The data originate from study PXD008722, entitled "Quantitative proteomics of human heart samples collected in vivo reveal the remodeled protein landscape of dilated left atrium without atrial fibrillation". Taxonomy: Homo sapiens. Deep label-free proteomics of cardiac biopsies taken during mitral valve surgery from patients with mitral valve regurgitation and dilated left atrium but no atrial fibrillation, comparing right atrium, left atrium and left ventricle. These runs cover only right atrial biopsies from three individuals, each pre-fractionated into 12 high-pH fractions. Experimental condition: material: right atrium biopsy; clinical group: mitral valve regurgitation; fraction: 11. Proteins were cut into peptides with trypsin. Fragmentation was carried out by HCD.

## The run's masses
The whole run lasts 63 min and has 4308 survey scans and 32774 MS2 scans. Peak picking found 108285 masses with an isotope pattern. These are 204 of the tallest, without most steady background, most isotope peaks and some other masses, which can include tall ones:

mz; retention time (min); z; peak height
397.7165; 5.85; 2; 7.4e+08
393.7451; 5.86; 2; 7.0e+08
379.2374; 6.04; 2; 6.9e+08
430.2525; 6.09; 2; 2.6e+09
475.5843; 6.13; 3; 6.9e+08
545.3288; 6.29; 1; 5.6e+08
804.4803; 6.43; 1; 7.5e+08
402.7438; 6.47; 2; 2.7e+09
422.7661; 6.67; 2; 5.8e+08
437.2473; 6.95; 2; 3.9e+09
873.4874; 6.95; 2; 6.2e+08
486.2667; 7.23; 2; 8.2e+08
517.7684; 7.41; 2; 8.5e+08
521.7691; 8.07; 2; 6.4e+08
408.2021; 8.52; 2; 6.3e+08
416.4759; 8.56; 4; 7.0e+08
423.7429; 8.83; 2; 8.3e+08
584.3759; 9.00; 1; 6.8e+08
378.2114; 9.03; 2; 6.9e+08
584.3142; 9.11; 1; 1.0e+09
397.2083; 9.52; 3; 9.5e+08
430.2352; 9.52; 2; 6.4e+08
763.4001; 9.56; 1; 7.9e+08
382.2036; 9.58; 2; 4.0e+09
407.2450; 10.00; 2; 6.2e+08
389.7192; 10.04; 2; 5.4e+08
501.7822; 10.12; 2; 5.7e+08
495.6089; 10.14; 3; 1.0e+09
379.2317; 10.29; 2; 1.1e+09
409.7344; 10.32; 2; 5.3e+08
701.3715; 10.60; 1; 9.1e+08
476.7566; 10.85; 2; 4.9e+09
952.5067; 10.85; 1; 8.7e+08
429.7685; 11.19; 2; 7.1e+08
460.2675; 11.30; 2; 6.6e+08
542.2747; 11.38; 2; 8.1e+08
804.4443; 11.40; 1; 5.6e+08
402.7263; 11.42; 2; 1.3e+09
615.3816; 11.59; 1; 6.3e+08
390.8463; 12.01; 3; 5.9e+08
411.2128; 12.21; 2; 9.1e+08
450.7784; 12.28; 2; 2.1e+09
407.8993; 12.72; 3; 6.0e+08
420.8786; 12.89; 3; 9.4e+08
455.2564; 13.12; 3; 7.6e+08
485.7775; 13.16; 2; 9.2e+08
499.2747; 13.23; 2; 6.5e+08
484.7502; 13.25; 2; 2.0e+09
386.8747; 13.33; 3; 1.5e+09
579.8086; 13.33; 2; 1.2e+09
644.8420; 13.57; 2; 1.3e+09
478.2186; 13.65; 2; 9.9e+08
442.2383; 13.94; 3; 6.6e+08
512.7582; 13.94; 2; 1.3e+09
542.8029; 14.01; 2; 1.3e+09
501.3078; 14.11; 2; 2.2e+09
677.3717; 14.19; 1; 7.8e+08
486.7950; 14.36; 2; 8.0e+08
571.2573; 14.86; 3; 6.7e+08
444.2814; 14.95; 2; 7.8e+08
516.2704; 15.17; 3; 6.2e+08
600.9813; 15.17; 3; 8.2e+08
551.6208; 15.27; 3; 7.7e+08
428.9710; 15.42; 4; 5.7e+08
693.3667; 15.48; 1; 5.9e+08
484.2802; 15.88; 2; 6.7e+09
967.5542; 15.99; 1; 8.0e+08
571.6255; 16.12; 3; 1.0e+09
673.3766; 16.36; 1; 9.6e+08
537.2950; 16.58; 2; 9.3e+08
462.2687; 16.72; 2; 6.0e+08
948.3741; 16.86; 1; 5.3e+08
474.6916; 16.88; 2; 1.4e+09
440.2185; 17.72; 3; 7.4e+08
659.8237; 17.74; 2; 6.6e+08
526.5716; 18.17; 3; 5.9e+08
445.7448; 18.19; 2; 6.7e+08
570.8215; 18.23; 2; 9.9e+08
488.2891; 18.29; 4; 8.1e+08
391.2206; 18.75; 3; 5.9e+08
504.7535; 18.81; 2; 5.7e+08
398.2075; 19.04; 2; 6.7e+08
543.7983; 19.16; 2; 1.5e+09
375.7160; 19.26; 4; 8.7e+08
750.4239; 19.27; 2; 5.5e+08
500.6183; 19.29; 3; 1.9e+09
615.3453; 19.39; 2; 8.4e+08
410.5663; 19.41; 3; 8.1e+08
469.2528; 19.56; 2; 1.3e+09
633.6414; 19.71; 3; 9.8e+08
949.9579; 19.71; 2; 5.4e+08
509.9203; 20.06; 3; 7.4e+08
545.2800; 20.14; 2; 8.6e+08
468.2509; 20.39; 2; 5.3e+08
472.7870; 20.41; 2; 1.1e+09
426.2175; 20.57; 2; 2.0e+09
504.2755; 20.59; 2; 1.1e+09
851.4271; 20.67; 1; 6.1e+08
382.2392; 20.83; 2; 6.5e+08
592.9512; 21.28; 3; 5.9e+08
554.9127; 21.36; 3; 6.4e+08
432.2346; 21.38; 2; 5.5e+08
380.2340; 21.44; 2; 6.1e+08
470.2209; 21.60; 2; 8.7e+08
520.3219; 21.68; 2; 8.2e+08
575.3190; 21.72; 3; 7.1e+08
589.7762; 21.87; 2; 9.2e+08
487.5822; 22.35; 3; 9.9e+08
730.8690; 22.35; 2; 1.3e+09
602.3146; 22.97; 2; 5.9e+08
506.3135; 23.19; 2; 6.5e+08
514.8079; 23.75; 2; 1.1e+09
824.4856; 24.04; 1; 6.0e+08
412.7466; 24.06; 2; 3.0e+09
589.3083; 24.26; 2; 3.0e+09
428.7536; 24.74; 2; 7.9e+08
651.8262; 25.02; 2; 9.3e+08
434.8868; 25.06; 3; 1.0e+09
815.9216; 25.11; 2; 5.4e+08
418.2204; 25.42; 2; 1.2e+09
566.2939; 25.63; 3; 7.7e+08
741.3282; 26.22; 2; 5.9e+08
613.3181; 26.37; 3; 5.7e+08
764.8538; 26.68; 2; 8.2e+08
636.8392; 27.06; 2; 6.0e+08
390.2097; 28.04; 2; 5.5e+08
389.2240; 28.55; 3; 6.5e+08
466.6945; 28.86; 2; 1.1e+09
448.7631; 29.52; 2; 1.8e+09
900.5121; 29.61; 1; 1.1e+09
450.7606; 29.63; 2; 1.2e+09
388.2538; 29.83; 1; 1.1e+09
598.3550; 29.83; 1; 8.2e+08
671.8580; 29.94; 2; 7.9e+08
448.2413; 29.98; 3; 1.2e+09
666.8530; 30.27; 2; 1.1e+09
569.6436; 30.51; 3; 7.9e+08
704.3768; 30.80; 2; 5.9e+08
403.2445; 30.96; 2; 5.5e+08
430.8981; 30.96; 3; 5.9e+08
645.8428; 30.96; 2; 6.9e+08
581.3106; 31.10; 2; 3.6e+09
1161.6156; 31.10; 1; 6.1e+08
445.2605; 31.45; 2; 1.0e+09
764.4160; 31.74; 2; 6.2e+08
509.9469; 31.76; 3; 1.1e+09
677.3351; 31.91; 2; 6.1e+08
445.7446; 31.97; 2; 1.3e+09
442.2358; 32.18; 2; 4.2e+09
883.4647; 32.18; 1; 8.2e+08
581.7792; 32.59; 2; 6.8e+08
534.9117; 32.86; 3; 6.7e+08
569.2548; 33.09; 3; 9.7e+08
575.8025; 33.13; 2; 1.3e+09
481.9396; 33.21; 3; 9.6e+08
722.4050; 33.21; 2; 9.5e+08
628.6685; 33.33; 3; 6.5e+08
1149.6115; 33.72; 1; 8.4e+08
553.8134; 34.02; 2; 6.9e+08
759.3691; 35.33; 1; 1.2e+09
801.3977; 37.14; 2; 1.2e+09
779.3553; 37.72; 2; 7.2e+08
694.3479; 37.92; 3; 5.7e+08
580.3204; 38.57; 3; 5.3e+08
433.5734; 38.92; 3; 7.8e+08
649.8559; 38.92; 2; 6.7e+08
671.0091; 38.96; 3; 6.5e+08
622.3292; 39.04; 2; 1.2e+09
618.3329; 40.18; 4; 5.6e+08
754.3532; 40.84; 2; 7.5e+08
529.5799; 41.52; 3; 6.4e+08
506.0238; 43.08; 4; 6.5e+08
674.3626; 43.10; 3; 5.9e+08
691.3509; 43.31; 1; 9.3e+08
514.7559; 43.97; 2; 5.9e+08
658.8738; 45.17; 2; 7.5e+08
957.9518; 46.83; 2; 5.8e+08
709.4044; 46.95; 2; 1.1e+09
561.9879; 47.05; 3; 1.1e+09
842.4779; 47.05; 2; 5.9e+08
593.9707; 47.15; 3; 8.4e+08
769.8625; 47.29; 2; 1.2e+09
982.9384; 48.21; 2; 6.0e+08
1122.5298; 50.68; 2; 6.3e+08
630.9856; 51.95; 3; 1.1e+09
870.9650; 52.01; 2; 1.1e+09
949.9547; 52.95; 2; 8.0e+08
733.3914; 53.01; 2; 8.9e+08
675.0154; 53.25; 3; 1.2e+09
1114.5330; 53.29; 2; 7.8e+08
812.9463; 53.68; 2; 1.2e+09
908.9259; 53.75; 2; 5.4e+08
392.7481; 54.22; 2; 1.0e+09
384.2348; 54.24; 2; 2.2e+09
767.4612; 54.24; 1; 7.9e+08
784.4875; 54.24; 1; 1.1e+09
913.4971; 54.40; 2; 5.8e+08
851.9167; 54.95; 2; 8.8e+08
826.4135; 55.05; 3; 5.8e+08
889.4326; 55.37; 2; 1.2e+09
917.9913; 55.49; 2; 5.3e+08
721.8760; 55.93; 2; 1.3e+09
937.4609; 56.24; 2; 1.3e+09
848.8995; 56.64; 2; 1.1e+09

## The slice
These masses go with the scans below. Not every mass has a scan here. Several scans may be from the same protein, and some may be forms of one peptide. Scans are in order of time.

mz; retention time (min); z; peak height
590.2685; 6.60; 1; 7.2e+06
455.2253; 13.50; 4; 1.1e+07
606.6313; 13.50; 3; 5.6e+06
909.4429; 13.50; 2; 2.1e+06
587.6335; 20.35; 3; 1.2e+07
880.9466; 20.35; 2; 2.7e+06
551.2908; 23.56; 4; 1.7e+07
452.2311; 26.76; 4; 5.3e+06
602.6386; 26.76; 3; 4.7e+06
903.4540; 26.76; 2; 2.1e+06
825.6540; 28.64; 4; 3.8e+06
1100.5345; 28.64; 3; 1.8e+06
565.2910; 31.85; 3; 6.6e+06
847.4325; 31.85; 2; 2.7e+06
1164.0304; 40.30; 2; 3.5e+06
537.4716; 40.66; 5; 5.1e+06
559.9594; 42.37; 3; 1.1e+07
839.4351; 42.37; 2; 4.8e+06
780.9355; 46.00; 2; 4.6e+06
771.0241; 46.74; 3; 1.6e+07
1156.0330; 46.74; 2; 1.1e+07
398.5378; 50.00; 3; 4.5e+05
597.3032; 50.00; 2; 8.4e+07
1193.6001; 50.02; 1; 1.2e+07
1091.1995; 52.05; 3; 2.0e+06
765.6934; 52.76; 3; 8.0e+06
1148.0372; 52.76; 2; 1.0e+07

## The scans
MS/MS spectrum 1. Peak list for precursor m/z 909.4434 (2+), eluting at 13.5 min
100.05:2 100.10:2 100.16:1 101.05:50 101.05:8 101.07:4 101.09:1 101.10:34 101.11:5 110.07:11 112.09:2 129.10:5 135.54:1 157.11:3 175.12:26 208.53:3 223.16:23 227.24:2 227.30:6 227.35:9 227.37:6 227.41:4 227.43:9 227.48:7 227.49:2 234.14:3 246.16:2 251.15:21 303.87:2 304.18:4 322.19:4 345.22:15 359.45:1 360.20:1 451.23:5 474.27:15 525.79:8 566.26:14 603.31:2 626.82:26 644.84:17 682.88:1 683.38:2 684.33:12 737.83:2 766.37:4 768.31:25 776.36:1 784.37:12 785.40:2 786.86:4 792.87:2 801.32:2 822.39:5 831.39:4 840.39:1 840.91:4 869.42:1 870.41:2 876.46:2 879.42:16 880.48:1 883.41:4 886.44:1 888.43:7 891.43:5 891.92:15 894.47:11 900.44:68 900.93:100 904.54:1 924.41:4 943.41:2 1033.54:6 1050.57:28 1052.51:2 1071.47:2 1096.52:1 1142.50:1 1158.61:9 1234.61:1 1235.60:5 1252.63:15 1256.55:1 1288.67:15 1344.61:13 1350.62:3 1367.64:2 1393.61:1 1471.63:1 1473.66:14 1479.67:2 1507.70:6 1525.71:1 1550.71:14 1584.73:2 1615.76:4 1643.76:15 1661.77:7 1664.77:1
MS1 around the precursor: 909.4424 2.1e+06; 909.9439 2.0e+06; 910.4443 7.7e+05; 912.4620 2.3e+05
Fragment annotation:
  175.12 y1 +R
  246.16 y2 +A
  345.22 y3 +V
  474.27 y4 +E
  603.31 y5 +E
  766.37 y6 +Y
  894.47 y7 +K
  1050.57 y8 +R
  525.79 y8++
  1252.63 y10 +SD
  626.82 y10++
  1367.64 y11 +D
  684.33 y11++
  784.37 y13++ +AE
  840.91 y14++ +I
  251.15 b2 +HI
  322.19 b3 +A
  451.23 b4 +E
  566.26 b5 +D
  768.31 b7 +SD
  924.41 b8 +R
  1052.51 b9 +K
  1344.61 b11 +YE
  1473.66 b12 +E
  786.86 b13++ +V
  1643.76 b14 +A
  822.39 b14++
  157.11 y1-H2O
  876.46 y7-H2O
  1033.54 y8-NH3
  1234.61 y10-H2O
  1235.60 y10-NH3
  1350.62 y11-NH3
  1479.67 y12-NH3
  1550.71 y13-NH3
  304.18 b3-H2O
  223.16 a2
  1615.76 a14
  900.44 parent-H2O++
  900.93 parent-NH3++
  101.11 imm K
  110.07 imm H
  112.09 imm R-NH3
Potential peptides:
1) HIAEDSDRKYEEVAR	0.99

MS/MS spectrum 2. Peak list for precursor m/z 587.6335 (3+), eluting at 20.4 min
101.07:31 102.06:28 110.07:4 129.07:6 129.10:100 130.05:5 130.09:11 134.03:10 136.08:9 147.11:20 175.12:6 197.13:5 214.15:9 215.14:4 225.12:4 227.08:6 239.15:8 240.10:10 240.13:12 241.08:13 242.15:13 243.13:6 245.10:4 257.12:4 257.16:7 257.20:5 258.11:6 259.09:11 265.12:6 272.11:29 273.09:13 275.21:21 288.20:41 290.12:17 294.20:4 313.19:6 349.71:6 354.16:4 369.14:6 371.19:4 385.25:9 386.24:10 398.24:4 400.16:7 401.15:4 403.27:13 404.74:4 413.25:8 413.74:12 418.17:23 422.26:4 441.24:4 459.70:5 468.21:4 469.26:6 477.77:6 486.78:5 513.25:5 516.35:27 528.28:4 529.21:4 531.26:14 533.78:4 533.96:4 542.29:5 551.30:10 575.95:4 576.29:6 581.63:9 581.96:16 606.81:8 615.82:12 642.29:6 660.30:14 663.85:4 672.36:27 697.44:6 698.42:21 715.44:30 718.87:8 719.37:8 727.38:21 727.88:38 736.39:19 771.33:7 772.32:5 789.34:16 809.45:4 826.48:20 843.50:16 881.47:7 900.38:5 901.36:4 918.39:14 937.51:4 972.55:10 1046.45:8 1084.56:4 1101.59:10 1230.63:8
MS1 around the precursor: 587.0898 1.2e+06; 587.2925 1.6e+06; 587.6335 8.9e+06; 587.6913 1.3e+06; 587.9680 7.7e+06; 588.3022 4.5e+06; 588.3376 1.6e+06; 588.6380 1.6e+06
Fragment annotation:
  147.11 y1 +K
  275.21 y2 +K
  403.27 y3 +Q
  516.35 y4 +L
  294.20 y5++ +A
  715.44 y6 +Q
  843.50 y7 +Q
  422.26 y7++
  972.55 y8 +E
  486.78 y8++
  1101.59 y9 +E
  551.30 y9++
  1230.63 y10 +E
  615.82 y10++
  672.36 y11++ +L
  418.17 b3 +C[+57.0215]KQ[+0.9840]
  531.26 b4 +L
  660.30 b5 +E
  789.34 b6 +E
  918.39 b7 +E
  459.70 b7++
  1046.45 b8 +Q
  129.10 y1-H2O
  130.09 y1-NH3
  257.20 y2-H2O
  385.25 y3-H2O
  386.24 y3-NH3
  698.42 y6-NH3
  349.71 y6-NH3++
  826.48 y7-NH3
  413.74 y7-NH3++
  477.77 y8-H2O++
  1084.56 y9-NH3
  542.29 y9-H2O++
  606.81 y10-H2O++
  663.85 y11-NH3++
  727.88 y12-H2O++
  272.11 b2-NH3
  400.16 b3-H2O
  401.15 b3-NH3
  513.25 b4-H2O
  642.29 b5-H2O
  771.33 b6-H2O
  772.32 b6-NH3
  900.38 b7-H2O
  901.36 b7-NH3
  581.63 parent-H2O+++
  581.96 parent-NH3+++
  214.15 LQ-CO internal
  215.14 Q[+0.9840]L-CO internal
  240.10 EQ-H2O internal
  241.08 EE-H2O internal
  242.15 LQ internal
  243.13 Q[+0.9840]L internal
  257.12 QQ internal
  257.16 QK internal
  258.11 EQ internal
  259.09 EE internal
  313.19 QAL internal
  441.24 QQAL internal
  101.07 imm Q
  102.06 imm E
Potential peptides:
1) C[+57.0215]KQ[+0.9840]LEEEQQALQKK	0.99

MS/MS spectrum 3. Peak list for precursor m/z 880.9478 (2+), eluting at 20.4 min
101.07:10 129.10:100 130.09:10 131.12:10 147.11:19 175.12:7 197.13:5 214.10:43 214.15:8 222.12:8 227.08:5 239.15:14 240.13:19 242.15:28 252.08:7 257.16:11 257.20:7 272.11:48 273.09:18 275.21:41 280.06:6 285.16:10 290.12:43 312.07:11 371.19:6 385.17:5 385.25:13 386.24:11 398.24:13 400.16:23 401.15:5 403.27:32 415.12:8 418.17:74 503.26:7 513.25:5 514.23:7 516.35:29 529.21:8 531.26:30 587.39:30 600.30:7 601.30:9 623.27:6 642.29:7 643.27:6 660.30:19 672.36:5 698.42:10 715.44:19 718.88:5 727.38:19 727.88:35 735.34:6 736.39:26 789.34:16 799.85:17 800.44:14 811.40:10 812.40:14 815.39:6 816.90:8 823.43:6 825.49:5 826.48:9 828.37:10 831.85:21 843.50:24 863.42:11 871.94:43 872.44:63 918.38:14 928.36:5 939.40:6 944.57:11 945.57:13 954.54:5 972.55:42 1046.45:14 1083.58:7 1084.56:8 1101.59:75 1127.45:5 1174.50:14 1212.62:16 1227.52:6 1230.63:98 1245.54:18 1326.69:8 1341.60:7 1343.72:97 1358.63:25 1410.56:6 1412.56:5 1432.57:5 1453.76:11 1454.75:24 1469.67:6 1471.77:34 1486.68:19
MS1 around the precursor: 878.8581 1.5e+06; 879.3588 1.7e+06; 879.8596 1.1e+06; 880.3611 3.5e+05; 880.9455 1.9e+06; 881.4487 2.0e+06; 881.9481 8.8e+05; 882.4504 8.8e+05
Same neutral mass and time as scan 2, whose y3, y4, y6, y7, y8, y9, y10 and y11++ are here too. So this is probably the same peptide, though this scan can't settle it alone.
Fragment annotation: nothing assigned
Potential peptides: none found

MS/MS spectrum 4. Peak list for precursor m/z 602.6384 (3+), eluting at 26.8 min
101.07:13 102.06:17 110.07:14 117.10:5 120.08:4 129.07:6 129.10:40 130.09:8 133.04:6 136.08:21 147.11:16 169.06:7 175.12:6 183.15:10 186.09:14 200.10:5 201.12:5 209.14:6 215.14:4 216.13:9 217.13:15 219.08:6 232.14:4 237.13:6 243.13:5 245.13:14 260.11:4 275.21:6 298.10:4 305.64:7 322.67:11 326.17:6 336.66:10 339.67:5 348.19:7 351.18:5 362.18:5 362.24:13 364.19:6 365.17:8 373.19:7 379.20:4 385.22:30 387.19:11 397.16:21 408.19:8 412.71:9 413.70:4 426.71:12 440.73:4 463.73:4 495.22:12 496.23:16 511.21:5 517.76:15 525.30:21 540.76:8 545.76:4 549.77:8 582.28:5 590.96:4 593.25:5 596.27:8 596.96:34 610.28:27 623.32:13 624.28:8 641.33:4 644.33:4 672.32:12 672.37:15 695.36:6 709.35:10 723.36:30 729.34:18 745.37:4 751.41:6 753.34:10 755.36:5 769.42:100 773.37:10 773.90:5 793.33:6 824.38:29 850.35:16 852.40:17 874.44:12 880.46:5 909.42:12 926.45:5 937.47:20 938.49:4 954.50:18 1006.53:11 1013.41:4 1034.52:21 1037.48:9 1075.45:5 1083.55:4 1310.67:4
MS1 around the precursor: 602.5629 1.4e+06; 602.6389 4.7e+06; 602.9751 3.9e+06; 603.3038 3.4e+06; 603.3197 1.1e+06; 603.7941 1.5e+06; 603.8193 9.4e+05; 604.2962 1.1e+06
Fragment annotation:
  147.11 y1 +K
  275.21 y2 +K
  362.24 y3 +S
  525.30 y4 +Y
  672.37 y5 +F
  769.42 y6 +P
  385.22 y6++
  954.50 y8 +GQ
  1083.55 y9 +E
  1310.67 y11 +NL
  773.90 y13++ +HV
  260.11 b2 +VC[+57.0215]
  397.16 b3 +H
  496.23 b4 +V
  610.28 b5 +N
  305.64 b5++
  723.36 b6 +L
  362.18 b6++
  852.40 b7 +E
  426.71 b7++
  909.42 b8 +G
  1037.48 b9 +Q
  129.10 y1-H2O
  130.09 y1-NH3
  751.41 y6-H2O
  880.46 y7-NH3
  440.73 y7-NH3++
  937.47 y8-NH3
  593.25 b5-NH3
  582.28 a5
  695.36 a6
  596.96 parent-NH3+++
  186.09 GQ internal
  209.14 HV-CO internal
  215.14 LE-CO internal
  216.13 SK internal
  217.13 PF-CO internal
  237.13 HV internal
  243.13 LE internal
  245.13 PF internal
  298.10 C[+57.0215]H internal
  351.18 HVN internal
  379.20 YSK internal
  408.19 PFY internal
  495.22 PFYS internal
  511.21 C[+57.0215]HVN internal
  623.32 PFYSK internal
  101.07 imm Q
  102.06 imm E
  110.07 imm H
  120.08 imm F
  133.04 imm C(cam)
  136.08 imm Y
Potential peptides:
1) VC[+57.0215]HVNLEGQPFYSKK	0.99

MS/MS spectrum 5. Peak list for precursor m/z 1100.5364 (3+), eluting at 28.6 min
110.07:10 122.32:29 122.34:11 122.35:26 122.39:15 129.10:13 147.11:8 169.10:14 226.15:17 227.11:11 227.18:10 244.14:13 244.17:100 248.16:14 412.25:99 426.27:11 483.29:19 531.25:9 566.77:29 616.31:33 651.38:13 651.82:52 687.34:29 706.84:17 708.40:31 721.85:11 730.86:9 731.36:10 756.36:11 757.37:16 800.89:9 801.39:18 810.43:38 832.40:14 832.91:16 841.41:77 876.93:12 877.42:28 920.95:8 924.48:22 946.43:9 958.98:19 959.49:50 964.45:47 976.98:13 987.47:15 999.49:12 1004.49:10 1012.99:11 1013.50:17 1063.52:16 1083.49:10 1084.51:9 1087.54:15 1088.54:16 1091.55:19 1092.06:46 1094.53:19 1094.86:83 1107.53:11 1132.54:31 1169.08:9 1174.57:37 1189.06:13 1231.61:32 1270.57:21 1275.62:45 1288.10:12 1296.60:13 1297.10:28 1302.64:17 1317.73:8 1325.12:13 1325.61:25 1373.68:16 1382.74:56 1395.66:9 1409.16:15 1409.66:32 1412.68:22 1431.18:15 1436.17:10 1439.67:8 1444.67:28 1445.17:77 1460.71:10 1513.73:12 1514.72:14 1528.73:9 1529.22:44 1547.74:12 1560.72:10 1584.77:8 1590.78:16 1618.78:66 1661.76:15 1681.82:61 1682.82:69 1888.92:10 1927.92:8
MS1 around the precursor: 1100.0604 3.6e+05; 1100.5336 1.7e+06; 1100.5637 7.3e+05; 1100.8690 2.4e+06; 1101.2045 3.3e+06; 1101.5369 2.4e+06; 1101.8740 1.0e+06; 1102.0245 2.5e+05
Fragment annotation:
  147.11 y1 +K
  244.17 y2 +P
  412.25 y4 +PA
  483.29 y5 +A
  651.38 y7 +PA
  708.40 y8 +G
  924.48 y10 +SE
  1087.54 y11 +Y
  1174.57 y12 +S
  1275.62 y13 +T
  1412.68 y14 +H
  706.84 y14++
  1513.73 y15 +T
  757.37 y15++
  1584.77 y16 +A
  1681.82 y17 +P
  841.41 y17++
  876.93 y18++ +A
  999.49 y21++ +ASS
  244.14 b2 +SR
  964.45 b9
  531.25 b10++ +P
  1132.54 b11 +A
  566.77 b11++
  1231.61 b12 +V
  616.31 b12++
  1302.64 b13 +A
  651.82 b13++
  1373.68 b14 +A
  687.34 b14++
  1460.71 b15 +S
  730.86 b15++
  1547.74 b16 +S
  1618.78 b17 +A
  1012.99 b21++
  1063.52 b22++ +T
  1296.60 b26++
  1325.12 b27++ +G
  1409.16 b29++ +PA
  1444.67 b30++ +A
  1528.73 b32++ +PA
  129.10 y1-H2O
  226.15 y2-H2O
  1395.66 y14-NH3
  832.40 y17-H2O++
  227.11 b2-NH3
  946.43 b9-H2O
  721.85 b15-H2O++
  800.89 b17-H2O++
  801.39 b17-NH3++
  1288.10 b26-NH3++
  1436.17 b30-NH3++
  1590.78 a17
  1094.53 parent-H2O+++
  1094.86 parent-NH3+++
  169.10 PA internal
  110.07 imm H
  731.36 b15++ 13C
  832.91 y17-H2O++ 13C
  1013.50 b21++ 13C
  1088.54 y11 13C
  1297.10 b26++ 13C
  1325.61 b27++ 13C
  1409.66 b29++ 13C
  1445.17 b30++ 13C
  1514.72 y15 13C
  1682.82 y17 13C
Potential peptides:
1) SRPQASSYSPAVAASSAPATHTSYSEGPAAPAPK	0.99

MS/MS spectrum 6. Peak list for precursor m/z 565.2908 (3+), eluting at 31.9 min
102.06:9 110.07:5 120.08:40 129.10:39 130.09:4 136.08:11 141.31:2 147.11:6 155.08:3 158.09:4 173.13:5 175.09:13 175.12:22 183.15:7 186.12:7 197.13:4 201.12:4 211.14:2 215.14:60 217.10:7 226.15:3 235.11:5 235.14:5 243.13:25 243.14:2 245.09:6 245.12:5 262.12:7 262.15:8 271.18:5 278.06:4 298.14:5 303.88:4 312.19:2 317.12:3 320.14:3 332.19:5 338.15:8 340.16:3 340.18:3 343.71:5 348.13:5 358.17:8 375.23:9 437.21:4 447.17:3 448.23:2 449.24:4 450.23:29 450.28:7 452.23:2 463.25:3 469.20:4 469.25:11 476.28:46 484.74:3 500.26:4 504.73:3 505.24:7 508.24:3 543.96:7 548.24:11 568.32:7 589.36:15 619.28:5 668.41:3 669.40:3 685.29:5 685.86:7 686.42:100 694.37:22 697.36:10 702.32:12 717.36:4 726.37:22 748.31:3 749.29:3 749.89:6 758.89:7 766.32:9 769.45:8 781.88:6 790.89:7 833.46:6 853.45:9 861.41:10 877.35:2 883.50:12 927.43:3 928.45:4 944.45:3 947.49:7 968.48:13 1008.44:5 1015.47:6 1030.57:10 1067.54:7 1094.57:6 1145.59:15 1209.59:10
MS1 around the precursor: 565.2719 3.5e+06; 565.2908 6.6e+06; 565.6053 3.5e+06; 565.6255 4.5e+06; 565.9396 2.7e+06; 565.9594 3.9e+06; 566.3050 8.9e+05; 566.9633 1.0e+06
Fragment annotation:
  175.12 y1 +R
  262.15 y2 +S
  375.23 y3 +I
  476.28 y4 +T
  589.36 y5 +L
  686.42 y6 +P
  343.71 y6++
  833.46 y7 +M[+15.9949]
  947.49 y8 +N
  1094.57 y9 +F
  1209.59 y10 +D
  726.37 y13++ +GGK
  790.89 y14++ +Q[+0.9840]
  243.13 b2 +LQ[+0.9840]
  861.41 b8
  1008.44 b9 +M[+15.9949]
  504.73 b9++
  158.09 y1-NH3
  245.12 y2-NH3
  668.41 y6-H2O
  769.45 y7-CH4SO
  883.50 y8-CH4SO
  1030.57 y9-CH4SO
  1145.59 y10-CH4SO
  694.37 y13-CH4SO++
  717.36 y13-H2O++
  758.89 y14-CH4SO++
  781.88 y14-H2O++
  944.45 b9-CH4SO
  215.14 a2
  543.96 parent-CH4SO+++
  173.13 IS-CO internal
  183.15 PL-CO internal
  186.12 GK internal
  201.12 IS internal
  211.14 PL internal
  243.14 GGK internal
  262.12 FN internal
  312.19 PLT internal
  358.17 GGKD internal
  505.24 KDFN internal
  120.08 imm F
Potential peptides:
1) LQ[+0.9840]GGKDFNM[+15.9949]PLTISR	0.99

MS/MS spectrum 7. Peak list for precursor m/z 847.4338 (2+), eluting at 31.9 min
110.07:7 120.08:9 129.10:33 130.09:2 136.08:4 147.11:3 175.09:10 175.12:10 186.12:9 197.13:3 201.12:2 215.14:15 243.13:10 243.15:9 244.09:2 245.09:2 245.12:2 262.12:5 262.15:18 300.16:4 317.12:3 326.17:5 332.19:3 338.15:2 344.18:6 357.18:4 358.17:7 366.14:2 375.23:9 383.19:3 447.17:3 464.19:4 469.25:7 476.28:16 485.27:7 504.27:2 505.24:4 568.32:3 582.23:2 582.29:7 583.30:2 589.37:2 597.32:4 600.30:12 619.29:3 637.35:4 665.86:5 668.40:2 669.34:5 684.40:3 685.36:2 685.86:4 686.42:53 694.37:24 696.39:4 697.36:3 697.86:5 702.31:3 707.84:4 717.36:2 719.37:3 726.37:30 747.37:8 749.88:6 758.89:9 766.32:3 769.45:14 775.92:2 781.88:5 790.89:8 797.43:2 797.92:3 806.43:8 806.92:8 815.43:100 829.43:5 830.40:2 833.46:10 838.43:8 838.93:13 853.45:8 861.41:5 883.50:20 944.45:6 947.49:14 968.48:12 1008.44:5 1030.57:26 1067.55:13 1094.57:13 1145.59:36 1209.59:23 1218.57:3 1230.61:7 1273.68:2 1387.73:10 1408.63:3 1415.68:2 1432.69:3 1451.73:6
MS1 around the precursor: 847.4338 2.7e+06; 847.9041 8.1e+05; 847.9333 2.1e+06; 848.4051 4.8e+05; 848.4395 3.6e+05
The same neutral mass as scan 6, at another charge and at about the same time. Recurring here: scan 6's y5, y6, y7, y8, y9, y10, y13++ and y14++.
Fragment annotation:
  175.12 y1 +R
  262.15 y2 +S
  375.23 y3 +I
  476.28 y4 +T
  589.37 y5 +L
  686.42 y6 +P
  833.46 y7 +M[+15.9949]
  947.49 y8 +N
  1094.57 y9 +F
  1209.59 y10 +D
  669.34 y11++ +K
  697.86 y12++ +G
  1451.73 y13 +G
  726.37 y13++
  790.89 y14++ +Q[+0.9840]
  243.13 b2 +LQ[+0.9840]
  300.16 b3 +G
  357.18 b4 +G
  485.27 b5 +K
  600.30 b6 +D
  747.37 b7 +F
  861.41 b8 +N
  1008.44 b9 +M[+15.9949]
  1218.57 b11 +PL
  245.12 y2-NH3
  668.40 y6-H2O
  769.45 y7-CH4SO
  883.50 y8-CH4SO
  1030.57 y9-CH4SO
  1145.59 y10-CH4SO
  1273.68 y11-CH4SO
  637.35 y11-CH4SO++
  665.86 y12-CH4SO++
  1387.73 y13-CH4SO
  694.37 y13-CH4SO++
  717.36 y13-H2O++
  758.89 y14-CH4SO++
  781.88 y14-H2O++
  582.29 b6-H2O
  944.45 b9-CH4SO
  1415.68 b13-NH3
  215.14 a2
  719.37 a7
  815.43 parent-CH4SO++
  838.43 parent-H2O++
  838.93 parent-NH3++
  186.12 GK internal
  201.12 IS internal
  243.15 GGK internal
  244.09 Q[+0.9840]GG internal
  262.12 FN internal
  358.17 GGKD internal
  505.24 KDFN internal
  120.08 imm F
Potential peptides:
1) LQ[+0.9840]GGKDFNM[+15.9949]PLTISR	0.99

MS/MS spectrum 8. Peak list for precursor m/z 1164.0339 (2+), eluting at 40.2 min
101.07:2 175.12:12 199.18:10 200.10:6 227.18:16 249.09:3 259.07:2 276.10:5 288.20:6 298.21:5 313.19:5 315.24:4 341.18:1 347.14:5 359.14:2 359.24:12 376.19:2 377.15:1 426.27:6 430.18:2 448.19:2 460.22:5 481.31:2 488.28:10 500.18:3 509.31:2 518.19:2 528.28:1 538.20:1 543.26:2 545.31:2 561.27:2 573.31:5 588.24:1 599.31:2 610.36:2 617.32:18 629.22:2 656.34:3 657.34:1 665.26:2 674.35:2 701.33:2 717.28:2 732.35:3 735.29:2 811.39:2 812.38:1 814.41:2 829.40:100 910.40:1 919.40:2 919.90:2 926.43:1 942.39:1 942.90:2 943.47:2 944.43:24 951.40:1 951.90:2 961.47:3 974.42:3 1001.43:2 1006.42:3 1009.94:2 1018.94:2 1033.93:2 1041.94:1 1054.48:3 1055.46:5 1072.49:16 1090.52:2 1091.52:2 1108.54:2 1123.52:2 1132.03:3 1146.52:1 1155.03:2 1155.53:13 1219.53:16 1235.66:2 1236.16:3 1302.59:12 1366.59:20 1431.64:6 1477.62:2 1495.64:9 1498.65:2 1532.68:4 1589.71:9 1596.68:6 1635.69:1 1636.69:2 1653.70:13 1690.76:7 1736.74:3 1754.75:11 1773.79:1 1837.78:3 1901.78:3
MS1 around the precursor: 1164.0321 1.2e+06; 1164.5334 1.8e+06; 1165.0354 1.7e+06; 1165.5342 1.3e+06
Fragment annotation:
  175.12 y1 +R
  288.20 y2 +L
  359.24 y3 +A
  488.28 y4 +E
  617.32 y5 +E
  732.35 y6 +D
  829.40 y7 +P
  944.43 y8 +D
  1072.49 y9 +Q
  1219.53 y10 +M[+15.9949]
  1366.59 y11 +F
  1495.64 y12 +E
  1596.68 y13 +T
  1653.70 y14 +G
  1754.75 y15 +T
  1901.78 y16 +M[+15.9949]
  951.40 y16++
  227.18 b2 +IL
  298.21 b3 +A
  426.27 b4 +Q
  573.31 b5 +M[+15.9949]
  674.35 b6 +T
  961.47 b9 +GTE
  1108.54 b10 +F
  1498.65 b13 +M[+15.9949]QD
  599.31 y5-H2O
  811.39 y7-H2O
  812.38 y7-NH3
  926.43 y8-H2O
  1054.48 y9-H2O
  1055.46 y9-NH3
  1155.53 y10-CH4SO
  1302.59 y11-CH4SO
  1431.64 y12-CH4SO
  1477.62 y12-H2O
  1532.68 y13-CH4SO
  1589.71 y14-CH4SO
  1635.69 y14-H2O
  1636.69 y14-NH3
  1690.76 y15-CH4SO
  1736.74 y15-H2O
  1837.78 y16-CH4SO
  919.40 y16-CH4SO++
  942.39 y16-H2O++
  1006.42 y17-H2O++
  1041.94 y18-H2O++
  509.31 b5-CH4SO
  610.36 b6-CH4SO
  656.34 b6-H2O
  814.41 b8-H2O
  1090.52 b10-H2O
  199.18 a2
  545.31 a5
  1132.03 parent-CH4SO++
  1155.03 parent-H2O++
  200.10 AQ internal
  249.09 M[+15.9949]T internal
  276.10 QM[+15.9949] internal
  313.19 LAQ internal
  347.14 AQM[+15.9949] internal
  359.14 QM[+15.9949]T-H2O internal
  377.15 QM[+15.9949]T internal
  448.19 AQM[+15.9949]T internal
  460.22 LAQM[+15.9949] internal
  538.20 FM[+15.9949]QD internal
  101.07 imm Q
  919.90 y16-CH4SO++ 13C
  942.90 y16-H2O++ 13C
  951.90 y16++ 13C
  1091.52 b10-H2O 13C
Potential peptides:
1) ILAQM[+15.9949]TGTEFM[+15.9949]QDPDEEALR	0.99

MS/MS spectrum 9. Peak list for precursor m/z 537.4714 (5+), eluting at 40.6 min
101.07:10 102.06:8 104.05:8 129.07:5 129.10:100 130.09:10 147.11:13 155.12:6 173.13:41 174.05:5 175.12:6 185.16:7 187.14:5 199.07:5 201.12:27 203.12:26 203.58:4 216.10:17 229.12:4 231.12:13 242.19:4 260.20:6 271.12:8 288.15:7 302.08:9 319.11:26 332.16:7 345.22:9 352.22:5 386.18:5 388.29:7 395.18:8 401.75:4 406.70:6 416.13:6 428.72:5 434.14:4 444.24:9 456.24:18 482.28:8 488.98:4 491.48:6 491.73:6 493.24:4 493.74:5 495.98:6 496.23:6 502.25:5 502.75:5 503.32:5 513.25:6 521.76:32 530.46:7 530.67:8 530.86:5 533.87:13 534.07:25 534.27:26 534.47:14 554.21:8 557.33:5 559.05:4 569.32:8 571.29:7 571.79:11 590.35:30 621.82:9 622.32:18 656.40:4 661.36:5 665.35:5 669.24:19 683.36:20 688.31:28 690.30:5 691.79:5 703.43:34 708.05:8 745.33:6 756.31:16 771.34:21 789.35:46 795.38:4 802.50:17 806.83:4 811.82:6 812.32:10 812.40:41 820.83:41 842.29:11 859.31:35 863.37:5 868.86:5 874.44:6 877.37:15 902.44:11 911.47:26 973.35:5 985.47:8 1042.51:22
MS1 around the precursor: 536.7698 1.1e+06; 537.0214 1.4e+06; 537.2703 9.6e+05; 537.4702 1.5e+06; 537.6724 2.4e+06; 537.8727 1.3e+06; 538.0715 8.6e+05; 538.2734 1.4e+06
Fragment annotation: nothing assigned
Potential peptides: none found
Part of the spectrum fits: MRPSTDTITVMVENSHGLR/4 at m/z 536.77, with y1 175.12, b2 288.15, y3 345.22, y4 482.28, y5 569.32, y6 683.36, b6 688.31, b7 789.35, y7 812.40, b8 902.44, y8 911.47, y9 1042.51

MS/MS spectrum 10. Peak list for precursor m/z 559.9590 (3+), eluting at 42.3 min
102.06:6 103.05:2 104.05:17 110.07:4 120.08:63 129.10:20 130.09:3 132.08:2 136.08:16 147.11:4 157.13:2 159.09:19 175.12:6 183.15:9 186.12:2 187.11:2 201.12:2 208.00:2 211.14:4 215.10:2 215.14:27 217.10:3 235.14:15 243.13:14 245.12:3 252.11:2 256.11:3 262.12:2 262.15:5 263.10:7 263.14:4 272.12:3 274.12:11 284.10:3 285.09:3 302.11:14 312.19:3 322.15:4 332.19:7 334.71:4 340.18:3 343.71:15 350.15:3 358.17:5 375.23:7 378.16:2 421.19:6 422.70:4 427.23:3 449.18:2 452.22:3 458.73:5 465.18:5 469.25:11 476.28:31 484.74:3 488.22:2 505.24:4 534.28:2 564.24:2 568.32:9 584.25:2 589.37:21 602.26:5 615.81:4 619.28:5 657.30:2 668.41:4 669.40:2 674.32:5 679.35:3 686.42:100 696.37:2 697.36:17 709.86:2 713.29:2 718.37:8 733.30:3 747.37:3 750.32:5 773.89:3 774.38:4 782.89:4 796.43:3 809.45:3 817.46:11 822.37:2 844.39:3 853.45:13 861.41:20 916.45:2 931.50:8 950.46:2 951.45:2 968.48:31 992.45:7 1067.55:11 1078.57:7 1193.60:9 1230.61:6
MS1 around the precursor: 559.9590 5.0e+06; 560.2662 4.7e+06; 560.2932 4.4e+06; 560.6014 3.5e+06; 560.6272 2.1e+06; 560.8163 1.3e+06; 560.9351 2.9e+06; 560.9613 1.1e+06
Against scan 6, this peptide measures about 16.00 Da lighter. The peaks in common include scan 6's b8, y1, y2, y3, y4, y5, y6 and y6++. Shifted by that mass: that scan's b9 to 992.45, y7 to 817.46, y8 to 931.50, y9 to 1078.57, y10 to 1193.60.
Fragment annotation:
  175.12 y1 +R
  262.15 y2 +S
  375.23 y3 +I
  476.28 y4 +T
  589.37 y5 +L
  686.42 y6 +P
  343.71 y6++
  817.46 y7 +M
  931.50 y8 +N
  1078.57 y9 +F
  1193.60 y10 +D
  718.37 y13++ +GGK
  782.89 y14++ +Q[+0.9840]
  243.13 b2 +LQ[+0.9840]
  747.37 b7
  861.41 b8 +N
  992.45 b9 +M
  245.12 y2-NH3
  668.41 y6-H2O
  669.40 y6-NH3
  334.71 y6-H2O++
  709.86 y13-NH3++
  773.89 y14-H2O++
  774.38 y14-NH3++
  844.39 b8-NH3
  422.70 b8-NH3++
  488.22 b9-NH3++
  215.14 a2
  183.15 PL-CO internal
  186.12 GK internal
  201.12 IS internal
  211.14 PL internal
  262.12 FN internal
  263.10 DF internal
  312.19 PLT internal
  358.17 GGKD internal
  505.24 KDFN internal
  104.05 imm M
  120.08 imm F
Potential peptides:
1) LQ[+0.9840]GGKDFNMPLTISR	0.99

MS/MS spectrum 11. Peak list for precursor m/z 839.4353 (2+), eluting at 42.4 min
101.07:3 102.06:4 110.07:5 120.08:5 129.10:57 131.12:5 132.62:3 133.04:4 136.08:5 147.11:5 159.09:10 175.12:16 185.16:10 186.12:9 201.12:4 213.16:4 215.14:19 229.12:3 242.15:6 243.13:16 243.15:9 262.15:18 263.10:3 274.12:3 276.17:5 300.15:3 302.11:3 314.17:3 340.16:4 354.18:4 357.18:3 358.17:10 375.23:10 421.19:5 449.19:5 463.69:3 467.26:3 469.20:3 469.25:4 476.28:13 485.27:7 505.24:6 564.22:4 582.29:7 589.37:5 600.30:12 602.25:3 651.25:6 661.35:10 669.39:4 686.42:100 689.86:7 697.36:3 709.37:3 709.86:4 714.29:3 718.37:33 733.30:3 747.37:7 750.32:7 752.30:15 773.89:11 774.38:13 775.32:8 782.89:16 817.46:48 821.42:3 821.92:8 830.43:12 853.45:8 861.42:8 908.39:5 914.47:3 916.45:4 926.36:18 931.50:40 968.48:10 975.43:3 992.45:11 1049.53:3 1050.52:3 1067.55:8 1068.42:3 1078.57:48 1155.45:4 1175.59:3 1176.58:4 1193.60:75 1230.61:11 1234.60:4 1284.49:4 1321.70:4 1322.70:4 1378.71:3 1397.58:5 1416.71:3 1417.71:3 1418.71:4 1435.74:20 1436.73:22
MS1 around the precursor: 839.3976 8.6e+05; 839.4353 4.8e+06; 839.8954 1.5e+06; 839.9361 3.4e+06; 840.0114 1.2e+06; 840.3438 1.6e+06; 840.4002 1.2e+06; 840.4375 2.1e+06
Same neutral mass as scan 10, in a different charge state and at about the same time. The peaks in common include that scan's y5, y6, y7, y8, y9, y10, y13++ and y14++.
Fragment annotation:
  175.12 y1 +R
  262.15 y2 +S
  375.23 y3 +I
  476.28 y4 +T
  589.37 y5 +L
  686.42 y6 +P
  817.46 y7 +M
  931.50 y8 +N
  1078.57 y9 +F
  1193.60 y10 +D
  1321.70 y11 +K
  661.35 y11++
  1378.71 y12 +G
  689.86 y12++
  1435.74 y13 +G
  718.37 y13++
  782.89 y14++ +Q[+0.9840]
  243.13 b2 +LQ[+0.9840]
  300.15 b3 +G
  357.18 b4 +G
  485.27 b5 +K
  600.30 b6 +D
  747.37 b7 +F
  861.42 b8 +N
  992.45 b9 +M
  1416.71 b13
  669.39 y6-NH3
  914.47 y8-NH3
  1175.59 y10-H2O
  1176.58 y10-NH3
  1417.71 y13-H2O
  1418.71 y13-NH3
  709.37 y13-H2O++
  709.86 y13-NH3++
  773.89 y14-H2O++
  774.38 y14-NH3++
  467.26 b5-H2O
  582.29 b6-H2O
  975.43 b9-NH3
  215.14 a2
  830.43 parent-H2O++
  186.12 GK internal
  201.12 IS internal
  243.15 GGK internal
  263.10 DF internal
  358.17 GGKD internal
  505.24 KDFN internal
  120.08 imm F
  1322.70 y11 13C
Potential peptides:
1) LQ[+0.9840]GGKDFNMPLTISR	0.99

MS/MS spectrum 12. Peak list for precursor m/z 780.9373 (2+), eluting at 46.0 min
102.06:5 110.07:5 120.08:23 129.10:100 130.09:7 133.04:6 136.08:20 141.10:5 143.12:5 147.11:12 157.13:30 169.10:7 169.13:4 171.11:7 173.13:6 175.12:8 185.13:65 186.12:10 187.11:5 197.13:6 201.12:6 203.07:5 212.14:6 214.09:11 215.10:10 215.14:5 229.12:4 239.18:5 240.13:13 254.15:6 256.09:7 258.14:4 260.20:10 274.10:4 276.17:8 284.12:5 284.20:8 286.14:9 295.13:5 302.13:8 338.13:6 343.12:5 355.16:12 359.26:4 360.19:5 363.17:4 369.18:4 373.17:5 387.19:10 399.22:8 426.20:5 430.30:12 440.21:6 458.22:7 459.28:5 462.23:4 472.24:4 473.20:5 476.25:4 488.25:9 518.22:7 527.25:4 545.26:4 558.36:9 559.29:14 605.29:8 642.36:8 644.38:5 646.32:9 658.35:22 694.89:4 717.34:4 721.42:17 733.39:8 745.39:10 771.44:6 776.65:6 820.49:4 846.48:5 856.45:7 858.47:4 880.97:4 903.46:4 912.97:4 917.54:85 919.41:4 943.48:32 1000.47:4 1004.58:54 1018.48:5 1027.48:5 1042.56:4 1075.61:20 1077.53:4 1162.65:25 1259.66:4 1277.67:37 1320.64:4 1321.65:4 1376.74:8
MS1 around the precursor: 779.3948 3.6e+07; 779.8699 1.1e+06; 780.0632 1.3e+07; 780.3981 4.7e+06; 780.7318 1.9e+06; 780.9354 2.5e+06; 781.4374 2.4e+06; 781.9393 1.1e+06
Fragment annotation:
  147.11 y1 +K
  260.20 y2 +I
  359.26 y3 +V
  430.30 y4 +A
  558.36 y5 +Q
  721.42 y6 +Y
  820.49 y7 +V
  917.54 y8 +P
  459.28 y8++
  1004.58 y9 +S
  1075.61 y10 +A
  1162.65 y11 +S
  1277.67 y12 +D
  1376.74 y13 +V
  185.13 b2 +LA
  284.20 b3 +V
  399.22 b4 +D
  129.10 y1-H2O
  130.09 y1-NH3
  1259.66 y12-H2O
  157.13 a2
  143.12 AV-CO internal
  169.13 PV-CO internal
  171.11 AV internal
  187.11 VD-CO internal
  197.13 PV internal
  203.07 DS internal
  215.10 VD internal
  256.09 DSA-H2O internal
  274.10 DSA internal
  284.12 VDS-H2O internal
  286.14 AVD internal
  302.13 VDS internal
  360.19 PVY internal
  363.17 YQA internal
  373.17 AVDS internal
  462.23 VYQA internal
  488.25 PVYQ internal
  559.29 PVYQA internal
  658.35 PVYQAV internal
  136.08 imm Y
Potential peptides:
1) LAVDSASPVYQAVIK	0.99

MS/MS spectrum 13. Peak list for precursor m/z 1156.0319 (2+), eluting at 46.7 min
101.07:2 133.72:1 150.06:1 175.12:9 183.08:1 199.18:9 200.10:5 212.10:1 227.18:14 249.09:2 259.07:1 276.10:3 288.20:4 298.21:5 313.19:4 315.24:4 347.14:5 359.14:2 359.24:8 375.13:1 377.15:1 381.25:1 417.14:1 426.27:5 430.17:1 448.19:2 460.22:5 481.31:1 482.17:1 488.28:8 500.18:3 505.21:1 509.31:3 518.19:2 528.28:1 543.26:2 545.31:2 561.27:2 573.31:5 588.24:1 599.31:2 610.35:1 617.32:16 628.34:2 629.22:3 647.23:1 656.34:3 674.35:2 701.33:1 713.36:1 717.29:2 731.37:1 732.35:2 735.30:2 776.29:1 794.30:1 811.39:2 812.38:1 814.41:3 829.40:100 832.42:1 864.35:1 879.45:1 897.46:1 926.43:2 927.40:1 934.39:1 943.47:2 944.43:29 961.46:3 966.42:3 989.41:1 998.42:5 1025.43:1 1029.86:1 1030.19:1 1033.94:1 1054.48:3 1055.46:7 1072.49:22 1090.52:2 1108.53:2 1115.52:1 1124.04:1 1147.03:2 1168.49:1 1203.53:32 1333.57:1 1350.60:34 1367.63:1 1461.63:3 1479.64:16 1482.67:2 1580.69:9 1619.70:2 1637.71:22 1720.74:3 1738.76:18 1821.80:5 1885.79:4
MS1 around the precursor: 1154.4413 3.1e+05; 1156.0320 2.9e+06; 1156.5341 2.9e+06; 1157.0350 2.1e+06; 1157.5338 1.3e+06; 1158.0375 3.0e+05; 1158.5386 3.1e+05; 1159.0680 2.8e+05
Relative to scan 8, the neutral mass is about 16.00 Da lighter. Shared peaks include scan 8's y2, y3, y4, y5, y6, y7, y8 and y9. Moved by the same mass: scan 8's b13 to 1482.67, y10 to 1203.53, y11 to 1350.60, y12 to 1479.64, y13 to 1580.69.
Fragment annotation:
  175.12 y1 +R
  288.20 y2 +L
  359.24 y3 +A
  488.28 y4 +E
  617.32 y5 +E
  732.35 y6 +D
  829.40 y7 +P
  944.43 y8 +D
  1072.49 y9 +Q
  1203.53 y10 +M
  1350.60 y11 +F
  1479.64 y12 +E
  1580.69 y13 +T
  1637.71 y14 +G
  1738.76 y15 +T
  1885.79 y16 +M[+15.9949]
  227.18 b2 +IL
  298.21 b3 +A
  426.27 b4 +Q
  573.31 b5 +M[+15.9949]
  674.35 b6 +T
  731.37 b7 +G
  832.42 b8 +T
  961.46 b9 +E
  1108.53 b10 +F
  1367.63 b12 +MQ
  1482.67 b13 +D
  599.31 y5-H2O
  811.39 y7-H2O
  812.38 y7-NH3
  926.43 y8-H2O
  927.40 y8-NH3
  1054.48 y9-H2O
  1055.46 y9-NH3
  1333.57 y11-NH3
  1461.63 y12-H2O
  1619.70 y14-H2O
  1720.74 y15-H2O
  1821.80 y16-CH4SO
  934.39 y16-H2O++
  998.42 y17-H2O++
  1033.94 y18-H2O++
  509.31 b5-CH4SO
  610.35 b6-CH4SO
  656.34 b6-H2O
  713.36 b7-H2O
  814.41 b8-H2O
  897.46 b9-CH4SO
  1090.52 b10-H2O
  199.18 a2
  545.31 a5
  1147.03 parent-H2O++
  200.10 AQ internal
  249.09 M[+15.9949]T internal
  276.10 QM[+15.9949] internal
  313.19 LAQ internal
  347.14 AQM[+15.9949] internal
  359.14 QM[+15.9949]T-H2O internal
  375.13 MQD internal
  377.15 QM[+15.9949]T internal
  448.19 AQM[+15.9949]T internal
  460.22 LAQM[+15.9949] internal
  101.07 imm Q
Potential peptides:
1) ILAQM[+15.9949]TGTEFMQDPDEEALR	0.99

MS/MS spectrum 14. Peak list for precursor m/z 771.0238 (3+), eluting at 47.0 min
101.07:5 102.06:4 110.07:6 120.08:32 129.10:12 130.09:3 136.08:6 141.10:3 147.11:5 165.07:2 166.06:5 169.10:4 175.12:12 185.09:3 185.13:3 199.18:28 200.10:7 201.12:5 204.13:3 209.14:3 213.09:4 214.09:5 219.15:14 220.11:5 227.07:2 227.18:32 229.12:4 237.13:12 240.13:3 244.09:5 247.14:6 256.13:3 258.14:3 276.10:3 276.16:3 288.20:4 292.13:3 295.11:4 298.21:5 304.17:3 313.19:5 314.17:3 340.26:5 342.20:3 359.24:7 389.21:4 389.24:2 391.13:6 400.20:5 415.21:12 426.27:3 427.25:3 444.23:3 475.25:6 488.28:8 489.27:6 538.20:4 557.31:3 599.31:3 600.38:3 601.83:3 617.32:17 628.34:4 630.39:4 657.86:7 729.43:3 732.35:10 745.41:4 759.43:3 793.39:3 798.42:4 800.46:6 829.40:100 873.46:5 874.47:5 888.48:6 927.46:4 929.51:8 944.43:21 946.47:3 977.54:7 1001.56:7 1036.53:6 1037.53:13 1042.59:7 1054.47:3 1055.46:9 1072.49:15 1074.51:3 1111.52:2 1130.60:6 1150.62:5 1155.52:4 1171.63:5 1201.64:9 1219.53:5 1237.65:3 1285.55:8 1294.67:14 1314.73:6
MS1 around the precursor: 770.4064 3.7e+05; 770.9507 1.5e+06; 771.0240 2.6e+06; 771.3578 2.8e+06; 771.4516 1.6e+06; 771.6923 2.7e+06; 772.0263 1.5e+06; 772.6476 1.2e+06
The same neutral mass as scan 13, at another charge and at about the same time. A modification may sit on another residue here, which would move the fragments between the two sites. Shared peaks include that scan's y2, y3, y4, y5, y6, y7, y8 and y9.
Fragment annotation:
  175.12 y1 +R
  288.20 y2 +L
  359.24 y3 +A
  488.28 y4 +E
  617.32 y5 +E
  732.35 y6 +D
  829.40 y7 +P
  415.21 y7++
  944.43 y8 +D
  1072.49 y9 +Q
  1219.53 y10 +M[+15.9949]
  227.18 b2 +IL
  298.21 b3 +A
  426.27 b4 +Q
  557.31 b5 +M
  599.31 y5-H2O
  1054.47 y9-H2O
  1055.46 y9-NH3
  1155.52 y10-CH4SO
  798.42 b8-H2O
  927.46 b9-H2O
  199.18 a2
  185.09 DP-CO internal
  185.13 LA internal
  200.10 AQ internal
  213.09 DP internal
  244.09 QD internal
  276.10 M[+15.9949]Q internal
  295.11 FM[+15.9949] internal
  313.19 LAQ internal
  314.17 EAL internal
  391.13 M[+15.9949]QD internal
  444.23 LAQM internal
  538.20 FM[+15.9949]QD internal
  101.07 imm Q
  102.06 imm E
  120.08 imm F
Potential peptides:
1) ILAQMTGTEFM[+15.9949]QDPDEEALR	0.99

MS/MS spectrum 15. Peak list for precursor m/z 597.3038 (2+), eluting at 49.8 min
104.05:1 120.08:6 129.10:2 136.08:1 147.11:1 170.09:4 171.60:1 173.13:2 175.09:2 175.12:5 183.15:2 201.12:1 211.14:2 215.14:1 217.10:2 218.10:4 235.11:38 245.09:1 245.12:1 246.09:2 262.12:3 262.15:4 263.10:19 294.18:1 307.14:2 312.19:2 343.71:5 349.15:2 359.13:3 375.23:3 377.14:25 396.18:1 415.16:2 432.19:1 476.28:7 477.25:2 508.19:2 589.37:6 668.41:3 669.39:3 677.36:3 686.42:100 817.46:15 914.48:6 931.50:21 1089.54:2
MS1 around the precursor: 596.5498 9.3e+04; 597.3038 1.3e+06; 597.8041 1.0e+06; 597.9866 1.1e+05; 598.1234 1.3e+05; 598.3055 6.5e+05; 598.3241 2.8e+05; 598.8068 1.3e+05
Relative to scan 10, this peptide measures about 484.26 Da lighter. Shared peaks include that scan's y2, y3, y4, y5, y6, y6++, y7 and y8. Shifted by that mass: scan 10's b7 to 263.10 (b2 here), b8 to 377.14 (b3 here), b9 to 508.19 (b4 here).
Fragment annotation:
  175.12 y1 +R
  262.15 y2 +S
  375.23 y3 +I
  476.28 y4 +T
  589.37 y5 +L
  686.42 y6 +P
  343.71 y6++
  817.46 y7 +M
  931.50 y8 +N
  263.10 b2 +DF
  377.14 b3 +N
  508.19 b4 +M
  245.12 y2-NH3
  668.41 y6-H2O
  669.39 y6-NH3
  914.48 y8-NH3
  245.09 b2-H2O
  359.13 b3-H2O
  235.11 a2
  349.15 a3
  173.13 IS-CO internal
  183.15 PL-CO internal
  201.12 IS internal
  211.14 PL internal
  215.14 LT internal
  218.10 NM-CO internal
  246.09 NM internal
  262.12 FN internal
  294.18 PLT-H2O internal
  312.19 PLT internal
  104.05 imm M
  120.08 imm F
Potential peptides:
1) DFNMPLTISR	0.99

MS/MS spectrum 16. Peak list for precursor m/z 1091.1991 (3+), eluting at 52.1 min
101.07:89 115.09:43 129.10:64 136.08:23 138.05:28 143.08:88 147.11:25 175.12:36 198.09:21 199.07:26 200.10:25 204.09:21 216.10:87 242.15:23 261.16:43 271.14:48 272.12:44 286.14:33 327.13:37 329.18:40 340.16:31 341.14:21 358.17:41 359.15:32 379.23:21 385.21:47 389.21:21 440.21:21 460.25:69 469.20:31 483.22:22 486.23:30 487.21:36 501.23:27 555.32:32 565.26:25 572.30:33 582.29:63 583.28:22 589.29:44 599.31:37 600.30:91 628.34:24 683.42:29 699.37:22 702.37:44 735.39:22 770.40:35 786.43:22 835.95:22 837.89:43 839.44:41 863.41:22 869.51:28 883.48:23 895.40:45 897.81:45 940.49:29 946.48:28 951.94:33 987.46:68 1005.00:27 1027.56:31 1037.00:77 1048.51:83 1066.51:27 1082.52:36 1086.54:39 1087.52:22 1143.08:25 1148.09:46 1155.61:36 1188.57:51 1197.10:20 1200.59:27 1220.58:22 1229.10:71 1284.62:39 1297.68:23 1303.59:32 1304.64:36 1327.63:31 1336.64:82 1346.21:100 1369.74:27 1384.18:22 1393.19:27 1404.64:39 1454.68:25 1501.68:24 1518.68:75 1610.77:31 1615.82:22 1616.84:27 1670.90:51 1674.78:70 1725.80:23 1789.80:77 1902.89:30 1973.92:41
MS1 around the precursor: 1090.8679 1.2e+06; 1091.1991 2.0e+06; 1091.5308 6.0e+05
Fragment annotation:
  147.11 y1 +K
  261.16 y2 +N
  389.21 y3 +Q
  460.25 y4 +A
  589.29 y5 +E
  702.37 y6 +L
  839.44 y7 +H
  940.49 y8 +T
  1087.52 y9 +M[+15.9949]
  1188.57 y10 +T
  1303.59 y11 +D
  1404.64 y12 +T
  1518.68 y13 +N
  1674.78 y15 +GV
  837.89 y15++
  1789.80 y16 +D
  895.40 y16++
  1902.89 y17 +I
  951.94 y17++
  1973.92 y18 +A
  987.46 y18++
  1037.00 y19++ +V
  1086.54 y20++ +V
  1143.08 y21++ +L
  1200.59 y22++ +D
  1229.10 y23++ +G
  1336.64 y25++ +SQ
  1393.19 y26++ +L
  143.08 b2 +AA
  272.12 b3 +Q[+0.9840]
  359.15 b4 +S
  487.21 b5 +Q
  600.30 b6 +L
  129.10 y1-H2O
  1454.68 y13-CH4SO
  1610.77 y15-CH4SO
  1725.80 y16-CH4SO
  863.41 y16-CH4SO++
  1005.00 y19-CH4SO++
  1197.10 y23-CH4SO++
  1220.58 y23-NH3++
  1284.62 y24-NH3++
  1304.64 y25-CH4SO++
  1327.63 y25-H2O++
  1384.18 y26-H2O++
  341.14 b4-H2O
  469.20 b5-H2O
  582.29 b6-H2O
  1082.52 b11-H2O
  115.09 a2
  572.30 a6
  198.09 SQ-H2O internal
  200.10 AQ internal
  216.10 SQ internal
  242.15 QL internal
  271.14 GVN internal
  286.14 GDL internal
  329.18 SQL internal
  385.21 GDLV internal
  101.07 imm Q
Potential peptides:
1) AAQ[+0.9840]SQLSQGDLVVAIDGVNTDTM[+15.9949]THLEAQNK	0.35
2) AAQSQLSQGDLVVAIDGVNTDTM[+15.9949]THLEAQNK via the M+1 peak	0.30
3) AAQSQ[+0.9840]LSQGDLVVAIDGVNTDTM[+15.9949]THLEAQNK	0.30

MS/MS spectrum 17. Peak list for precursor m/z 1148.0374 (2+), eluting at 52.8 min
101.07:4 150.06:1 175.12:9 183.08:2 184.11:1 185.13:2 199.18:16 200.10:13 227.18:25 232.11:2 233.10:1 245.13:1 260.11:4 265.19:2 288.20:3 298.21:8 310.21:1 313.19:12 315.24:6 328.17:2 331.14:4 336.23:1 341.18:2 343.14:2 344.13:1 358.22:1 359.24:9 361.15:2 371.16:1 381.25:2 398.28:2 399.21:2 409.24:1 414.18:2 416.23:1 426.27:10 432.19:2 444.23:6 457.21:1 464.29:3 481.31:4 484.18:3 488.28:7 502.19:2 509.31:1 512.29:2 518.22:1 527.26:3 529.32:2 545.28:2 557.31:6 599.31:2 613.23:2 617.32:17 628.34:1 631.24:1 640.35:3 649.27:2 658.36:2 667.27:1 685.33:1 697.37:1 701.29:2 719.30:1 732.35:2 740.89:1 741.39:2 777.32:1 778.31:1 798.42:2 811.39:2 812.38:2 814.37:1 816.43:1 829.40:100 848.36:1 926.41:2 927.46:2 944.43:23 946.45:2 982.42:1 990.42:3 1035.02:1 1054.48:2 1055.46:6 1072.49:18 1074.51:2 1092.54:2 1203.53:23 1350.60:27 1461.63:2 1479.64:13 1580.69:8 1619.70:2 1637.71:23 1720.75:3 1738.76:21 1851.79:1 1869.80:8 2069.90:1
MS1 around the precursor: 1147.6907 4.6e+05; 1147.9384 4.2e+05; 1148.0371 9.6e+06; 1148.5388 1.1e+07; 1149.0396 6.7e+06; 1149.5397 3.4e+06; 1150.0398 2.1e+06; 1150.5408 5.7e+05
Compared with scan 13, this peptide measures about 15.99 Da lighter. The peaks in common include scan 13's y8, y9, y10, y11, y12, y13, y14 and y15. Moved by the same mass: scan 13's b5 to 557.31, b6 to 658.36, b8 to 816.43, b10 to 1092.54, y16 to 1869.80.
Fragment annotation:
  175.12 y1 +R
  288.20 y2 +L
  359.24 y3 +A
  488.28 y4 +E
  617.32 y5 +E
  732.35 y6 +D
  829.40 y7 +P
  944.43 y8 +D
  1072.49 y9 +Q
  1203.53 y10 +M
  1350.60 y11 +F
  1479.64 y12 +E
  1580.69 y13 +T
  1637.71 y14 +G
  1738.76 y15 +T
  1869.80 y16 +M
  227.18 b2 +IL
  298.21 b3 +A
  426.27 b4 +Q
  557.31 b5 +M
  658.36 b6 +T
  816.43 b8 +GT
  1092.54 b10 +EF
  599.31 y5-H2O
  811.39 y7-H2O
  812.38 y7-NH3
  1054.48 y9-H2O
  1055.46 y9-NH3
  1461.63 y12-H2O
  1619.70 y14-H2O
  1720.75 y15-H2O
  1851.79 y16-H2O
  990.42 y17-H2O++
  409.24 b4-NH3
  640.35 b6-H2O
  697.37 b7-H2O
  798.42 b8-H2O
  927.46 b9-H2O
  199.18 a2
  398.28 a4
  529.32 a5
  185.13 LA internal
  200.10 AQ internal
  232.11 QM-CO internal
  233.10 MT internal
  260.11 QM internal
  313.19 LAQ internal
  331.14 AQM internal
  343.14 QMT-H2O internal
  361.15 QMT internal
  432.19 AQMT internal
  444.23 LAQM internal
  101.07 imm Q
Potential peptides:
1) ILAQMTGTEFMQDPDEEALR	0.99

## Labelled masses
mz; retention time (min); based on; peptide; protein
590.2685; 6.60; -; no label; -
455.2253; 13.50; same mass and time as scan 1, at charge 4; HIAEDSDRKYEEVAR; TPM2
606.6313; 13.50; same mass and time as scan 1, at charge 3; HIAEDSDRKYEEVAR; TPM2
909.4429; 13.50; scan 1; HIAEDSDRKYEEVAR; TPM2
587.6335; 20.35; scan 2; C[+57.0215]KQ[+0.9840]LEEEQQALQKK; TPM2
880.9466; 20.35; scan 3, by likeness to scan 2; C[+57.0215]KQ[+0.9840]LEEEQQALQKK; TPM2
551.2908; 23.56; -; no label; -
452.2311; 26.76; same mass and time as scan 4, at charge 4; VC[+57.0215]HVNLEGQPFYSKK; LDB3
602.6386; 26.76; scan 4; VC[+57.0215]HVNLEGQPFYSKK; LDB3
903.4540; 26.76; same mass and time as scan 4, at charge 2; VC[+57.0215]HVNLEGQPFYSKK; LDB3
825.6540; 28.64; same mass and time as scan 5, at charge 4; SRPQASSYSPAVAASSAPATHTSYSEGPAAPAPK; a variant or close relative of LDB3
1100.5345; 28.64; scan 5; SRPQASSYSPAVAASSAPATHTSYSEGPAAPAPK; a variant or close relative of LDB3
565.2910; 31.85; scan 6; LQ[+0.9840]GGKDFNM[+15.9949]PLTISR; LDB3
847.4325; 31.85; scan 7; LQ[+0.9840]GGKDFNM[+15.9949]PLTISR; LDB3
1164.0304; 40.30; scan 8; ILAQM[+15.9949]TGTEFM[+15.9949]QDPDEEALR; LDB3
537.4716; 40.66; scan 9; no label; -
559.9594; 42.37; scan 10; LQ[+0.9840]GGKDFNMPLTISR; LDB3
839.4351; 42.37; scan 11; LQ[+0.9840]GGKDFNMPLTISR; LDB3
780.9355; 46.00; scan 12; LAVDSASPVYQAVIK; LDB3
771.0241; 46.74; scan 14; ILAQMTGTEFM[+15.9949]QDPDEEALR; LDB3
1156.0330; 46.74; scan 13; ILAQM[+15.9949]TGTEFMQDPDEEALR; LDB3
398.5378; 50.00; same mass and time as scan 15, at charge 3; DFNMPLTISR; LDB3
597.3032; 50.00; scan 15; DFNMPLTISR; LDB3
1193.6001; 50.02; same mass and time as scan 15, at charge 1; DFNMPLTISR; LDB3
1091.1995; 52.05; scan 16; AAQ[+0.9840]SQLSQGDLVVAIDGVNTDTM[+15.9949]THLEAQNK (modification uncertain); LDB3
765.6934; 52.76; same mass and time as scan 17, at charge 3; ILAQMTGTEFMQDPDEEALR; LDB3
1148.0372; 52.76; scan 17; ILAQMTGTEFMQDPDEEALR; LDB3

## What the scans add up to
- Scans 1 and 2: 2 peptides of Tropomyosin beta chain (TPM2, P07951). These scans cover residues 36-49 and 153-167 of its 284 residues.
- Scans 4, 5, 6, 7, 8, 10, 11, 12, 13, 14, 15, 16 and 17: 7 peptides of LIM domain-binding protein 3 (LDB3, O75112) or of its close relatives.